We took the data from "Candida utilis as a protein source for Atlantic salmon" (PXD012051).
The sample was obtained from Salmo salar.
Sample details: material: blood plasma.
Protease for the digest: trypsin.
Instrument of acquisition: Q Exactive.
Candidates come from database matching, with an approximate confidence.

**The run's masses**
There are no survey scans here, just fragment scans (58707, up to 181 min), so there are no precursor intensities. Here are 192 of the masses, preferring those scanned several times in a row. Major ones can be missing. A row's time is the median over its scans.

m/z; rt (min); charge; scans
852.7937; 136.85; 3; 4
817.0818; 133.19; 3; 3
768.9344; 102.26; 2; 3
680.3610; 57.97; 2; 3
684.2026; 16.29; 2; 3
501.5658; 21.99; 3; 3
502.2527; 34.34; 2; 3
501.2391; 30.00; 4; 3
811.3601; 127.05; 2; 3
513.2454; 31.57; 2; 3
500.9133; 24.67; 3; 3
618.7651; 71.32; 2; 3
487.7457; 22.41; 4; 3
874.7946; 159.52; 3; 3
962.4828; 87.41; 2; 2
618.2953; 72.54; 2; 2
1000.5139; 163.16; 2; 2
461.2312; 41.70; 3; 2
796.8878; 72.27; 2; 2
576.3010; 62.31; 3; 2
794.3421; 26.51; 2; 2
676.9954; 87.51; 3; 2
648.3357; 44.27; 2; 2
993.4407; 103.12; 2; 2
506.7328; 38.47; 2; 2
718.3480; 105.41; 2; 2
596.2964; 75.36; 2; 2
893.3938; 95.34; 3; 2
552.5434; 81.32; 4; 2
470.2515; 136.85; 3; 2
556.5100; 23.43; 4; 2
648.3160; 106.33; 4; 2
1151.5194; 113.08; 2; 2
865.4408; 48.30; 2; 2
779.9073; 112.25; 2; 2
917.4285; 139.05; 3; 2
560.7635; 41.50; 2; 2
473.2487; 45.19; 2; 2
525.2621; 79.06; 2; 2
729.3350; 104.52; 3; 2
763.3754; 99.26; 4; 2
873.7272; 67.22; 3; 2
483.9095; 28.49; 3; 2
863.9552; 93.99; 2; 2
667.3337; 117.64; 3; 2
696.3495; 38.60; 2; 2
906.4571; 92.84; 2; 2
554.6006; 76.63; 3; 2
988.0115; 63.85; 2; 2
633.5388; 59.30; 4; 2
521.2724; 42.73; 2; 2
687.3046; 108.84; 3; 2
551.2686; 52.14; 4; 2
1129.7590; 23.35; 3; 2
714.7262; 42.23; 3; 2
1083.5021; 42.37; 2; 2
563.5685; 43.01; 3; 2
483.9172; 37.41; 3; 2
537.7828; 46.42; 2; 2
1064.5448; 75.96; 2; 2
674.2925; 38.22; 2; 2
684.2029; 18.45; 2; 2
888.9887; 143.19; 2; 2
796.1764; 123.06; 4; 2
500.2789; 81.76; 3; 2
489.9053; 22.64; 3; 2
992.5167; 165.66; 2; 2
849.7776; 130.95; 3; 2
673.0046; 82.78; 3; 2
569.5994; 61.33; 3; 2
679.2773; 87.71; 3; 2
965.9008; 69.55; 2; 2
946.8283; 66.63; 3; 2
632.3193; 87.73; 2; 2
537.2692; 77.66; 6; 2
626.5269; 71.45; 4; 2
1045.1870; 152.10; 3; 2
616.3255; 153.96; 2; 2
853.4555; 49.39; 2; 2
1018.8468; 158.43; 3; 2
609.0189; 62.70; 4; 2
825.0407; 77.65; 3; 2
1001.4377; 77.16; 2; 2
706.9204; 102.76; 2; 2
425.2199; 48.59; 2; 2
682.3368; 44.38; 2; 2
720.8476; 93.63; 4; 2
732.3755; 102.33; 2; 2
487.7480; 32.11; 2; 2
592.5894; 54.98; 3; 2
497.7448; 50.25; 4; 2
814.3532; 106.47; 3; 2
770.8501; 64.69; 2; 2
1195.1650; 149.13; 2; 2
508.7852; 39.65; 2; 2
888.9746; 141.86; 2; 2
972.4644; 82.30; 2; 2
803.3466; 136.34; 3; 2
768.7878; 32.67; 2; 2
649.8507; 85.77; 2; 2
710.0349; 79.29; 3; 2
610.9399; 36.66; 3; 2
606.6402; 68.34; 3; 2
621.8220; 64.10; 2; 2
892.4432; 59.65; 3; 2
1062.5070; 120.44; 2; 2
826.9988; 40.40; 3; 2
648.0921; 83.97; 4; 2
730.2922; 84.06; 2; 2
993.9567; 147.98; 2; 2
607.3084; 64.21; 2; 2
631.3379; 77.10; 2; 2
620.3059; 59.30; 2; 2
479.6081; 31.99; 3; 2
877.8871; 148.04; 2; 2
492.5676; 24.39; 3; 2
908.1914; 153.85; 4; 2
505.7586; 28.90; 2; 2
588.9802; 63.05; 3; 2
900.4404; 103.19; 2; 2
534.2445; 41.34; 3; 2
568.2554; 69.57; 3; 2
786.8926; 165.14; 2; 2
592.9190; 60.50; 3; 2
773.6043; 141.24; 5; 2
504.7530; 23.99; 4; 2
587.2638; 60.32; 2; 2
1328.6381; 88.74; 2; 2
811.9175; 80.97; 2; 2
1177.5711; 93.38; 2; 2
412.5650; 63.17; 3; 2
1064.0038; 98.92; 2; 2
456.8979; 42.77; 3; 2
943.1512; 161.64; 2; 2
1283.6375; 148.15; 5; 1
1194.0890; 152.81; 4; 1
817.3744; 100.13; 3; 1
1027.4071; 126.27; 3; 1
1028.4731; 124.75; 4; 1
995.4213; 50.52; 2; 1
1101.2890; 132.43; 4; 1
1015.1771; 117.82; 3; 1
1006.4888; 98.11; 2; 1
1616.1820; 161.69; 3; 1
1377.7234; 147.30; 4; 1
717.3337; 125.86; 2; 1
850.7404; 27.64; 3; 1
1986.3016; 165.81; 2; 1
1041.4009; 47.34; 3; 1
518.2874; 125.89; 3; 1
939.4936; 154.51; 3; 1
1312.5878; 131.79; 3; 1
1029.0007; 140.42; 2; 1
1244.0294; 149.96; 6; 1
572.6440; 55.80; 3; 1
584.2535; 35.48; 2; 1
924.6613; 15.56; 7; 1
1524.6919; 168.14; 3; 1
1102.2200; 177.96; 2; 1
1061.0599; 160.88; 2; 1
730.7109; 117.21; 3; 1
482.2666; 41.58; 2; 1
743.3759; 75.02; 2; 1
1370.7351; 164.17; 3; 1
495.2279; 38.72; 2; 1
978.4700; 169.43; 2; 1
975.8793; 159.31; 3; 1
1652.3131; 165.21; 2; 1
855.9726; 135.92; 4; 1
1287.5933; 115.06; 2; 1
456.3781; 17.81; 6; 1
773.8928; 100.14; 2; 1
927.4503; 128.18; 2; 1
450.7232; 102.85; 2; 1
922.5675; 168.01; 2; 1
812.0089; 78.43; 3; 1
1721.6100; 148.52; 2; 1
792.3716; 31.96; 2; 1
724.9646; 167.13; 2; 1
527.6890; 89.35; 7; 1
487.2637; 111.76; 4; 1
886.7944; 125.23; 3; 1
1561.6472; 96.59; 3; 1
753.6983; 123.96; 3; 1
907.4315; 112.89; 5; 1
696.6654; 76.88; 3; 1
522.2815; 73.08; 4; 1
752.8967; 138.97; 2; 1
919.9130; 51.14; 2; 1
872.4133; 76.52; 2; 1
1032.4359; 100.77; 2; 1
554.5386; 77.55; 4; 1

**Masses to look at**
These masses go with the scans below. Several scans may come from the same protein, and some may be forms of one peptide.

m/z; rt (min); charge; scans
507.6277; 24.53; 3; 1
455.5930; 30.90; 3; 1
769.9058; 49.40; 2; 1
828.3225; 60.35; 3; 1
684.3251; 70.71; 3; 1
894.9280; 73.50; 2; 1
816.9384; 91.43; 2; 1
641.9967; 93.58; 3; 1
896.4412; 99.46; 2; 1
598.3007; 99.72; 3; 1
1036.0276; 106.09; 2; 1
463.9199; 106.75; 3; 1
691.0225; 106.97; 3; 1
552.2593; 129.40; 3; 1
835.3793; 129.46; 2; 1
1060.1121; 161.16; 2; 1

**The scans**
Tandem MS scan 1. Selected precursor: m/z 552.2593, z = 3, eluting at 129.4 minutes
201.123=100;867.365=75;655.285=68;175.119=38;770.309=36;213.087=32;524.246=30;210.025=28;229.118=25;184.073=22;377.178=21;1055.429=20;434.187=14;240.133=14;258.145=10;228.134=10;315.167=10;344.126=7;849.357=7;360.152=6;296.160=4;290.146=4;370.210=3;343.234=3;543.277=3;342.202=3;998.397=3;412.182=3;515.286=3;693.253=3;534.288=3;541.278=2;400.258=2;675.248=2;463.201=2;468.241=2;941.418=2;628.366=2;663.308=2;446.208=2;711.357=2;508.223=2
Candidates: {"DILSGIGMPDMFSDR isolated at M+1": "99%"}
Source protein: Thyroxine-binding globulin (LOC106585699, A0A1S3PJY5)
Identified fragments: y(1) at 175.119; y(2) at 290.146; y(3) at 377.178; y(4) at 524.246; y(5) at 655.285; y(6) at 770.309; y(7) at 867.365; y(7)^2+ at 434.187; y(8) at 998.397; y(9) at 1055.429; b(2) at 229.118; b(3) at 342.202; y(3)-NH3 at 360.152; y(7)-H2O at 849.357; b(5)-H2O at 468.241; a(2) at 201.123; internal PD at 213.087; internal GIG at 228.134; internal LSG-H2O at 240.133; internal LSG at 258.145; internal SGIG at 315.167; internal MPD at 344.126; internal PDMFSD at 693.253

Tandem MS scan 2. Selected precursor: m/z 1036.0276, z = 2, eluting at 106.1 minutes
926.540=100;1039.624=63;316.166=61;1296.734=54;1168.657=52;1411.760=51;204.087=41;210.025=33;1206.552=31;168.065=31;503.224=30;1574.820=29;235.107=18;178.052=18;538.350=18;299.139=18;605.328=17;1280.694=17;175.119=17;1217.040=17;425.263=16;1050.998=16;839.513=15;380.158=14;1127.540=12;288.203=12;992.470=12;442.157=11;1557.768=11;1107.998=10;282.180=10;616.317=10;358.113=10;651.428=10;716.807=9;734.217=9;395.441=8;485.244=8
Candidates: {"FSVYYDQEISTSILHLR": "99%"}
Source protein: Thyroxine-binding globulin (LOC106585699, A0A1S3PJY5)
Identified fragments: y(1) at 175.119; y(2) at 288.203; y(3) at 425.263; y(4) at 538.350; y(5) at 651.428; y(7) at 839.513; y(8) at 926.540; y(9) at 1039.624; y(10) at 1168.657; y(11) at 1296.734; y(12) at 1411.760; y(13) at 1574.820; b(2) at 235.107; b(3)-H2O at 316.166

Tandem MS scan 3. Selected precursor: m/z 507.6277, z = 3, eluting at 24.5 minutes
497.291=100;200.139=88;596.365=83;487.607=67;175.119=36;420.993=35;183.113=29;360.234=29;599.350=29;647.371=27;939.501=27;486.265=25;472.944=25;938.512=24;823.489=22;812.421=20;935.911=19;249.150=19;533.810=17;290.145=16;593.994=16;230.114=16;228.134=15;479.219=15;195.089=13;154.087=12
Candidates: {"NLLNKDNIVHGKR": "99%"}
Source protein: Complement factor H (LOC106595673, A0ABM3CBC1)
Identified fragments: y(1) at 175.119; y(3) at 360.234; y(4) at 497.291; y(4)^2+ at 249.150; y(5) at 596.365; y(7) at 823.489; y(8) at 938.512; y(9)^2+ at 533.810; y(11)^2+ at 647.371; b(2) at 228.134; b(7) at 812.421; a(2) at 200.139; internal HG at 195.089

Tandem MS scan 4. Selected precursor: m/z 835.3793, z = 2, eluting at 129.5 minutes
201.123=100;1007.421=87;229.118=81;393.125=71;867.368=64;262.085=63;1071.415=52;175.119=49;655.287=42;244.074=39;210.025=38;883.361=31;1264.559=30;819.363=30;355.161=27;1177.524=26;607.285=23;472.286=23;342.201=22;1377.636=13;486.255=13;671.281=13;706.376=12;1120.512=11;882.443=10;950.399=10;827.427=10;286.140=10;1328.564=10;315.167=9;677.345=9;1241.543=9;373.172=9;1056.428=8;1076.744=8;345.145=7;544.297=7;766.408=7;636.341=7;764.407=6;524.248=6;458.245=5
Candidates: {"DILSGIGM[Oxidation]PDMFSDR": "85%", "DILSGIGMPDM[Oxidation]FSDR": "15%"}
The doubt is over which residue is modified.
Source protein: Thyroxine-binding globulin (LOC106585699, A0A1S3PJY5)
Identified fragments, assuming the first: y(1) at 175.119; y(4) at 524.248; y(5) at 655.287; y(7) at 867.368; y(9) at 1071.415; y(11) at 1241.543; y(12) at 1328.564; b(2) at 229.118; b(3) at 342.201; b(5) at 486.255; y(8)-CH4SO at 950.399; y(9)-CH4SO at 1007.421; y(10)-CH4SO at 1120.512; y(11)-CH4SO at 1177.524; y(12)-CH4SO at 1264.559; b(9)-H2O at 882.443; a(2) at 201.123; internal SGIG at 315.167

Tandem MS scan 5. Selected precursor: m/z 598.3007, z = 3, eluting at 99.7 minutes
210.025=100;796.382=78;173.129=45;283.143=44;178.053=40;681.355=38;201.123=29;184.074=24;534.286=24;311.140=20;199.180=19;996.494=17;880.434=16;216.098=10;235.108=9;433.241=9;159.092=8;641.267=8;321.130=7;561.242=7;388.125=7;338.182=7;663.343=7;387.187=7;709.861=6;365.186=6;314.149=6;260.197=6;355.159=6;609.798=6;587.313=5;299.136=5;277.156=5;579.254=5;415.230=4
Candidates: {"FYLSEGVTVDFTNTAK isolated at M+1": "90%"}
Source protein: Thyroxine-binding globulin (LOC106585699, A0A1S3PJY5)
Identified fragments: y(4) at 433.241; y(5) at 534.286; y(6) at 681.355; b(2) at 311.140; b(7) at 796.382; b(9) at 996.494; y(2)-NH3 at 201.123; y(4)-H2O at 415.230; y(6)-H2O at 663.343; a(2) at 283.143; internal TN at 216.098; internal YL at 277.156; internal LSEG at 387.187

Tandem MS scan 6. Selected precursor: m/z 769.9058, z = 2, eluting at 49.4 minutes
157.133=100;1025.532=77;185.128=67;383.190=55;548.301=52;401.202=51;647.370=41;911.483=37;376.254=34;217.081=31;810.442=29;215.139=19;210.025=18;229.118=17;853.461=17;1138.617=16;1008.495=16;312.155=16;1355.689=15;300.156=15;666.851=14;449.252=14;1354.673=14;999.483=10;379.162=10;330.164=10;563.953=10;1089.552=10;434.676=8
Candidates: {"AIDTINTYVGDKTK": "99%"}
Source protein: Thyroxine-binding globulin (LOC106585699, A0A1S3PJY5)
Identified fragments: y(3) at 376.254; y(5) at 548.301; y(6) at 647.370; y(7) at 810.442; y(8) at 911.483; y(9) at 1025.532; y(10) at 1138.617; y(12) at 1354.673; b(2) at 185.128; b(3) at 300.156; b(4) at 401.202; y(9)-NH3 at 1008.495; b(4)-H2O at 383.190; a(2) at 157.133; internal TI at 215.139; internal DT at 217.081; internal ID at 229.118; internal IDT-H2O at 312.155; internal IDT at 330.164; internal NTY at 379.162

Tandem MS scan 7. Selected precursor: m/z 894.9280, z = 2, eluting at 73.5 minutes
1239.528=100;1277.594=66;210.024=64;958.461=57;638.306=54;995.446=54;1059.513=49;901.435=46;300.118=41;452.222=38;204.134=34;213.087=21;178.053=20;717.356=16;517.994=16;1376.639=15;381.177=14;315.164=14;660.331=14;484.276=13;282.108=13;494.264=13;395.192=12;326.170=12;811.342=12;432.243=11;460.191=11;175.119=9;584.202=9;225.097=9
Candidates: {"LPDSVSMTGPSGPMVEGK": "99%"}
Source protein: Uncharacterized protein (LOC106594917, A0ABM3E754)
Identified fragments: y(2) at 204.134; y(4) at 432.243; y(6) at 660.331; y(7) at 717.356; y(9) at 901.435; y(10) at 958.461; y(11) at 1059.513; y(13) at 1277.594; y(14) at 1376.639; b(3) at 326.170; y(3)-H2O at 315.164; b(4)-H2O at 395.192; b(5)-H2O at 494.264; internal PD at 213.087; internal PDS-H2O at 282.108; internal PDS at 300.118

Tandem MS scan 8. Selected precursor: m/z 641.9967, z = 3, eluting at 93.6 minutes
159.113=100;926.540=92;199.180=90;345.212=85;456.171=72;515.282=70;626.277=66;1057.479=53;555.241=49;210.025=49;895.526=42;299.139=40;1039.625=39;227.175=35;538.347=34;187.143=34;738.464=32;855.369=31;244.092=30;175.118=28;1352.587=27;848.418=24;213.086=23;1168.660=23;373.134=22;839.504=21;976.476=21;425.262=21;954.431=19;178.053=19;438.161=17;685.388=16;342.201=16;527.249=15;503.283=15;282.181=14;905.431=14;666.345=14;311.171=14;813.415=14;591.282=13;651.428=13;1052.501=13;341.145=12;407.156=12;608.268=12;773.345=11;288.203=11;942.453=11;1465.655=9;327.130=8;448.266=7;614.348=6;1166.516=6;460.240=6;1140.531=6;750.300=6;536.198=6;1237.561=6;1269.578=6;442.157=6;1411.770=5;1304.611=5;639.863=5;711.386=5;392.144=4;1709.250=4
Relative to scan 2, this peptide measures about 147.07 Da lighter. Shared peaks include scan 2's y(3), y(4), y(5), y(7), y(8), y(9), y(10) and y(12).
Candidates: {"SVYYDQEISTSILHLR": "99%"}
Source protein: Thyroxine-binding globulin (LOC106585699, A0A1S3PJY5)
Identified fragments: y(1) at 175.118; y(2) at 288.203; y(3) at 425.262; y(4) at 538.347; y(5) at 651.428; y(6) at 738.464; y(7) at 839.504; y(8) at 926.540; y(9) at 1039.625; y(10) at 1168.660; y(12) at 1411.770; y(11)-H2O^2+ at 639.863; a(2) at 159.113; internal DQE at 373.134; internal YDQ at 407.156; internal YYD at 442.157; internal YDQE at 536.198

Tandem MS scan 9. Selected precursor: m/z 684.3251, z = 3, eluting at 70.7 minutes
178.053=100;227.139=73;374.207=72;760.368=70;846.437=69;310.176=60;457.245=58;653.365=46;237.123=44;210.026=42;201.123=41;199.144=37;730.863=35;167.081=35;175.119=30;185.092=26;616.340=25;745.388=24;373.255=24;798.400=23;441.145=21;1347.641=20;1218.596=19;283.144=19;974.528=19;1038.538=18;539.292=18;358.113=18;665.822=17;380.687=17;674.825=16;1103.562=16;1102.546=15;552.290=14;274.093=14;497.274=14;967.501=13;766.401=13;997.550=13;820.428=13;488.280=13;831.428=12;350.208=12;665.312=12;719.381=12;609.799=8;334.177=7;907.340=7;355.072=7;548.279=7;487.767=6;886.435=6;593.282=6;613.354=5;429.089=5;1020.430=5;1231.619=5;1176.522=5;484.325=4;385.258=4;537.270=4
Candidates: {"EMESLLEDEKTEQDVVR isolated at M+1": "99%"}
Source protein: Prosaposin isoform X1 (LOC106589952, A0A1S3Q7D0)
Identified fragments: y(1) at 175.119; y(3) at 373.255; y(4) at 488.280; y(5) at 616.340; y(6) at 745.388; y(7) at 846.437; y(8) at 974.528; y(8)^2+ at 487.767; y(9) at 1103.562; y(9)^2+ at 552.290; y(10) at 1218.596; y(10)^2+ at 609.799; y(11) at 1347.641; y(12)^2+ at 730.863; y(11)-H2O^2+ at 665.312; y(15)-H2O^2+ at 886.435

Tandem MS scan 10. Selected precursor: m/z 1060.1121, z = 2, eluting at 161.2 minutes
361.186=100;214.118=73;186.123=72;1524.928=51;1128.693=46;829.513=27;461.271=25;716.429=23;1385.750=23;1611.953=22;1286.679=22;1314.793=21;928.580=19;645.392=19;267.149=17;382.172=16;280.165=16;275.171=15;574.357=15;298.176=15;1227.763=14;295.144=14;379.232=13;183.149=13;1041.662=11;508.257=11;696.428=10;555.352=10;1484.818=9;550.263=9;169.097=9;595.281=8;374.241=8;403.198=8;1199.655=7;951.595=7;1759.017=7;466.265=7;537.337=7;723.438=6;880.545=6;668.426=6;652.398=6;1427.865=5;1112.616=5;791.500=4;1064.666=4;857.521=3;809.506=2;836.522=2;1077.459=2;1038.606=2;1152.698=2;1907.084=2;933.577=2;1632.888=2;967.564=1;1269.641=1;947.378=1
Candidates: {"NVFFSPLSVSLVLAALSVGAK": "99%"}
Source protein: Thyroxine-binding globulin (LOC106585699, A0A1S3PJY5)
Identified fragments: y(3) at 275.171; y(4) at 374.241; y(5) at 461.271; y(6) at 574.357; y(7) at 645.392; y(8) at 716.429; y(9) at 829.513; y(10) at 928.580; y(11) at 1041.662; y(12) at 1128.693; y(13) at 1227.763; y(14) at 1314.793; y(15) at 1427.865; y(16) at 1524.928; y(17) at 1611.953; y(18) at 1759.017; b(2) at 214.118; b(3) at 361.186; b(4) at 508.257; b(5) at 595.281; a(2) at 186.123; internal FF-CO at 267.149; internal SPL-H2O at 280.165; internal FF at 295.144; internal SPL at 298.176; internal FFS at 382.172
Apparently also in the isolation window: EFVNFVVSSALNFIEHLR, charge 2, m/z 1061.06; its peaks: y(9) at 1112.616; y(10) at 1199.655; y(11) at 1286.679; y(12) at 1385.750; y(13) at 1484.818

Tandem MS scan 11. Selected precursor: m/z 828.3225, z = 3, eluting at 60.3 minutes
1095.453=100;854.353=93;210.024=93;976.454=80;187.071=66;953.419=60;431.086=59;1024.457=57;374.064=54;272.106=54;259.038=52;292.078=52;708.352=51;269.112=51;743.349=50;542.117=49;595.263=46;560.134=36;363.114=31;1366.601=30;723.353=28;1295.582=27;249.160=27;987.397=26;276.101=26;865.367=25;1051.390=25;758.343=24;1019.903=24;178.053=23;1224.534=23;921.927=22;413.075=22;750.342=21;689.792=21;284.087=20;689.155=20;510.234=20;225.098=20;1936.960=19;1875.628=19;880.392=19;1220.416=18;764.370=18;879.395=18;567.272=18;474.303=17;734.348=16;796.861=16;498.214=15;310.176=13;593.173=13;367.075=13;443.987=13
Candidates: {"C[Pyro-carbamidomethyl]DDGEM[Oxidation]QYEDHKPIC[Carbamidomethyl]SHLYS": "40%", "something else": "60%"}
Source protein: Complement factor H (LOC106595673, A0ABM3CBC1), if the peptide is right
Identified fragments: y(2) at 269.112; y(7) at 879.395; y(8) at 976.454; y(12)^2+ at 743.349; b(2) at 259.038; b(3) at 374.064; b(4) at 431.086; b(5) at 560.134; b(17)^2+ at 1051.390; y(12)-H2O^2+ at 734.348; y(14)-NH3^2+ at 880.392; y(15)-H2O^2+ at 953.419; b(4)-H2O at 413.075; b(5)-H2O at 542.117; b(6)-H2O at 689.155; internal IC[Carbamidomethyl]SH at 498.214; internal PIC[Carbamidomethyl]SH at 595.263; internal PIC[Carbamidomethyl]SHL at 708.352

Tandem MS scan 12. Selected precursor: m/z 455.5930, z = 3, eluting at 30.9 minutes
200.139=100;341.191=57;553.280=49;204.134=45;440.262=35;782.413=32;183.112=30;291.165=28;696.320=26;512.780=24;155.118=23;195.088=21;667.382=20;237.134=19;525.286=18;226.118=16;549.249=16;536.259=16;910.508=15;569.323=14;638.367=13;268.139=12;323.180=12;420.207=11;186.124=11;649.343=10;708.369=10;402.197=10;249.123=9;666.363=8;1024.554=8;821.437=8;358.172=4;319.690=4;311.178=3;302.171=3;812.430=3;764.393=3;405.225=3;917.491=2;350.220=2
Compared with scan 3, this peptide measures about 156.10 Da lighter. Shared peaks include scan 3's b(7). Shifted by that mass: that scan's y(3) to 204.134 (y(2) here), y(4) to 341.191 (y(3) here), y(5) to 440.262 (y(4) here), y(7) to 667.382 (y(6) here), y(8) to 782.413 (y(7) here).
Candidates: {"NLLNKDNIVHGK": "99%"}
Source protein: Complement factor H (LOC106595673, A0ABM3CBC1)
Identified fragments: y(2) at 204.134; y(3) at 341.191; y(4) at 440.262; y(6) at 667.382; y(7) at 782.413; y(8) at 910.508; y(9) at 1024.554; y(9)^2+ at 512.780; y(10)^2+ at 569.323; b(7) at 812.430; y(2)-H2O at 186.124; y(3)-H2O at 323.180; a(2) at 200.139; internal HG at 195.088; internal VH at 237.134; internal IVH at 350.220; internal NKD at 358.172
Apparently also in the isolation window: QRPNGIFEESGK, charge 3, m/z 454.56; its peaks: y(3) at 291.165; y(4) at 420.207; y(5) at 549.249; b(5) at 553.280; b(6) at 666.363; y(6) at 696.320

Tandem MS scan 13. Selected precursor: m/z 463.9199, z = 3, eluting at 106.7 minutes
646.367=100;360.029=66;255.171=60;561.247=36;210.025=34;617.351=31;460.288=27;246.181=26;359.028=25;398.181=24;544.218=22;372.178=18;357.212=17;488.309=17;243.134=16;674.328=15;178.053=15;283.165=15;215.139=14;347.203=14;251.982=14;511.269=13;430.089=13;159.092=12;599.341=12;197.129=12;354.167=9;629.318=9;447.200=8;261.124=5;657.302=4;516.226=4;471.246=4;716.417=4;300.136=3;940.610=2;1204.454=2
Candidates: {"YPWNIVEIEVK": "99%"}
Source protein: Complement factor H (LOC106595673, A0ABM3CBC1)
Identified fragments: y(2) at 246.181; y(4) at 488.309; y(5) at 617.351; y(6) at 716.417; b(2) at 261.124; b(3) at 447.200; b(4) at 561.247; b(5) at 674.328; y(3)-H2O at 357.212; y(5)-H2O at 599.341; b(4)-NH3 at 544.218; b(5)-NH3 at 657.302; internal EIE-H2O at 354.167; internal EIE at 372.178; internal PWN at 398.181; internal VEIE at 471.246; internal PWNI at 511.269; imm(W) at 159.092

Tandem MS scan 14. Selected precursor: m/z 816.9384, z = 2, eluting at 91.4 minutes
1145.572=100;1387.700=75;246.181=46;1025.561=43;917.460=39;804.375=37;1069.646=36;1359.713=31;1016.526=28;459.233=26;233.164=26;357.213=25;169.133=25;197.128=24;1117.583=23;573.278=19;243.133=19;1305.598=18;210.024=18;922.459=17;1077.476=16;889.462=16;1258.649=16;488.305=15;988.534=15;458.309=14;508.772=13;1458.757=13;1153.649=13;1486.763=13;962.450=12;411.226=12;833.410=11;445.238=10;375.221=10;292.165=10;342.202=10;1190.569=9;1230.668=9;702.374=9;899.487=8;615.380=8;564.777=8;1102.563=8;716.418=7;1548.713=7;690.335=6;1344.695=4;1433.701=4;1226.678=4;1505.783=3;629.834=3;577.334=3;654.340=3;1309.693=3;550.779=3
Relative to scan 13, the neutral mass is about 243.12 Da heavier. Shared peaks include scan 13's y(2), y(4) and y(6). Shifted by that mass: that scan's b(3) to 690.335 (b(5) here), b(4) to 804.375 (b(6) here), b(5) to 917.460 (b(7) here).
Candidates: {"SRYPWNIVEIEVK": "99%"}
Source protein: Complement factor H (LOC106595673, A0ABM3CBC1)
Identified fragments: y(2) at 246.181; y(3) at 375.221; y(4) at 488.305; y(6) at 716.418; y(10) at 1226.678; b(5) at 690.335; b(6) at 804.375; b(7) at 917.460; b(7)^2+ at 459.233; b(8) at 1016.526; b(8)^2+ at 508.772; b(9) at 1145.572; b(10) at 1258.649; b(10)^2+ at 629.834; b(11) at 1387.700; b(12) at 1486.763; y(3)-H2O at 357.213; b(9)-NH3^2+ at 564.777; a(7) at 889.462; a(8) at 988.534; a(9) at 1117.583; internal EI at 243.133; internal IVE at 342.202

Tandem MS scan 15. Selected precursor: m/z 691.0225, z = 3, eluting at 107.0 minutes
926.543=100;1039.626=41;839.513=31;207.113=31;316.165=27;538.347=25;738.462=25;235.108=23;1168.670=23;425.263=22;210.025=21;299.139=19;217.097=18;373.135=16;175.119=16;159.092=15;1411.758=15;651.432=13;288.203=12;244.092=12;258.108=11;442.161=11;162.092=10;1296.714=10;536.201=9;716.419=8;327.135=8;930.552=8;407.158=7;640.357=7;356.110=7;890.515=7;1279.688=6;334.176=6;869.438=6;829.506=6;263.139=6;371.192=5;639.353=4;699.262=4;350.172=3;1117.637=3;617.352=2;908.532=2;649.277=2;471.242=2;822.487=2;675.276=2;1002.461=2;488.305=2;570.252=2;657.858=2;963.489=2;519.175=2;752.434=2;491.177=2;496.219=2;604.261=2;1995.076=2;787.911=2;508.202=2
Same neutral mass as scan 2, in a different charge state. Recurring here: that scan's y(3), y(4), y(5), y(7), y(8), y(9), y(10) and y(12).
Candidates: {"FSVYYDQEISTSILHLR": "99%"}
Source protein: Thyroxine-binding globulin (LOC106585699, A0A1S3PJY5)
Identified fragments: y(1) at 175.119; y(2) at 288.203; y(3) at 425.263; y(4) at 538.347; y(5) at 651.432; y(6) at 738.462; y(7) at 839.513; y(8) at 926.543; y(9) at 1039.626; y(10) at 1168.670; y(12) at 1411.758; y(13)^2+ at 787.911; y(14)^2+ at 869.438; b(2) at 235.108; b(3) at 334.176; y(7)-NH3 at 822.487; y(8)-H2O at 908.532; y(11)-NH3^2+ at 640.357; b(2)-H2O at 217.097; b(3)-H2O at 316.165; a(2) at 207.113; internal DQ at 244.092; internal QE at 258.108; internal VY at 263.139; internal YY-CO at 299.139; internal YY at 327.135; internal SVY at 350.172; internal QEI at 371.192; internal DQE at 373.135; internal YDQ at 407.158; internal YYD at 442.161; internal YDQE at 536.201

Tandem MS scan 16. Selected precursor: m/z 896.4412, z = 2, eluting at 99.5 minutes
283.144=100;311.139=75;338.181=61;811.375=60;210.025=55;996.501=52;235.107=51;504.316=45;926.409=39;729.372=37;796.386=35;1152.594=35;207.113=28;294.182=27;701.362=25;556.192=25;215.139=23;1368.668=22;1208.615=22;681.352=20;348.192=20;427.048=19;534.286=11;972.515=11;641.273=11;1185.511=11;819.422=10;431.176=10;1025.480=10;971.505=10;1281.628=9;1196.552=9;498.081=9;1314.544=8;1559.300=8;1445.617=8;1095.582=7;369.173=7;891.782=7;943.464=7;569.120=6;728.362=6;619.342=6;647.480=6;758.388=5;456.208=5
Candidates: {"FYLSEGVTVDFTNTAK": "99%"}
Source protein: Thyroxine-binding globulin (LOC106585699, A0A1S3PJY5)
Identified fragments: y(5) at 534.286; y(6) at 681.352; y(10) at 1095.582; y(11) at 1152.594; y(12) at 1281.628; y(13) at 1368.668; b(2) at 311.139; b(7) at 796.386; b(9) at 996.501; a(2) at 283.144

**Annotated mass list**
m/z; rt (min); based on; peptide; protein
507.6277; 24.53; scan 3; NLLNKDNIVHGKR; Complement factor H (A0ABM3CBC1)
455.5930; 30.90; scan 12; NLLNKDNIVHGK; Complement factor H (A0ABM3CBC1)
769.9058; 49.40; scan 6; AIDTINTYVGDKTK; Thyroxine-binding globulin (A0A1S3PJY5)
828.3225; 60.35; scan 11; C[Pyro-carbamidomethyl]DDGEM[Oxidation]QYEDHKPIC[Carbamidomethyl]SHLYS (only a guess); Complement factor H (A0ABM3CBC1), if the peptide is right
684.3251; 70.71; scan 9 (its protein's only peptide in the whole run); EMESLLEDEKTEQDVVR isolated at M+1; Prosaposin isoform X1 (A0A1S3Q7D0) (rests on one peptide)
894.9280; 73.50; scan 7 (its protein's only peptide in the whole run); LPDSVSMTGPSGPMVEGK; Uncharacterized protein (A0ABM3E754) (rests on one peptide)
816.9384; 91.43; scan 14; SRYPWNIVEIEVK; Complement factor H (A0ABM3CBC1)
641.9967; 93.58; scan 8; SVYYDQEISTSILHLR; Thyroxine-binding globulin (A0A1S3PJY5)
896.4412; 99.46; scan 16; FYLSEGVTVDFTNTAK; Thyroxine-binding globulin (A0A1S3PJY5)
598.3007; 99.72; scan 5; FYLSEGVTVDFTNTAK isolated at M+1; Thyroxine-binding globulin (A0A1S3PJY5)
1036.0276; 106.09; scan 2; FSVYYDQEISTSILHLR; Thyroxine-binding globulin (A0A1S3PJY5)
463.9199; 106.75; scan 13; YPWNIVEIEVK; Complement factor H (A0ABM3CBC1)
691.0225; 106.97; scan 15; FSVYYDQEISTSILHLR; Thyroxine-binding globulin (A0A1S3PJY5)
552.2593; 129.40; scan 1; DILSGIGMPDMFSDR isolated at M+1; Thyroxine-binding globulin (A0A1S3PJY5)
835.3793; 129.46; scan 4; DILSGIGM[Oxidation]PDMFSDR (site uncertain); Thyroxine-binding globulin (A0A1S3PJY5)
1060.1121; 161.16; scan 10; NVFFSPLSVSLVLAALSVGAK; Thyroxine-binding globulin (A0A1S3PJY5)

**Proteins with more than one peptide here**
- Scans 1, 2, 4, 5, 6, 8, 10, 15 and 16: 6 peptides of Thyroxine-binding globulin (LOC106585699, A0A1S3PJY5). These scans cover residues 154-174, 241-270, 331-347 and 404-418 of its 499 residues.
- Scans 3, 12, 13 and 14: 4 peptides of Complement factor H (LOC106595673, A0ABM3CBC1). These scans cover residues 768-780 and 793-805 of its 825 residues. Scan 11 may belong here too.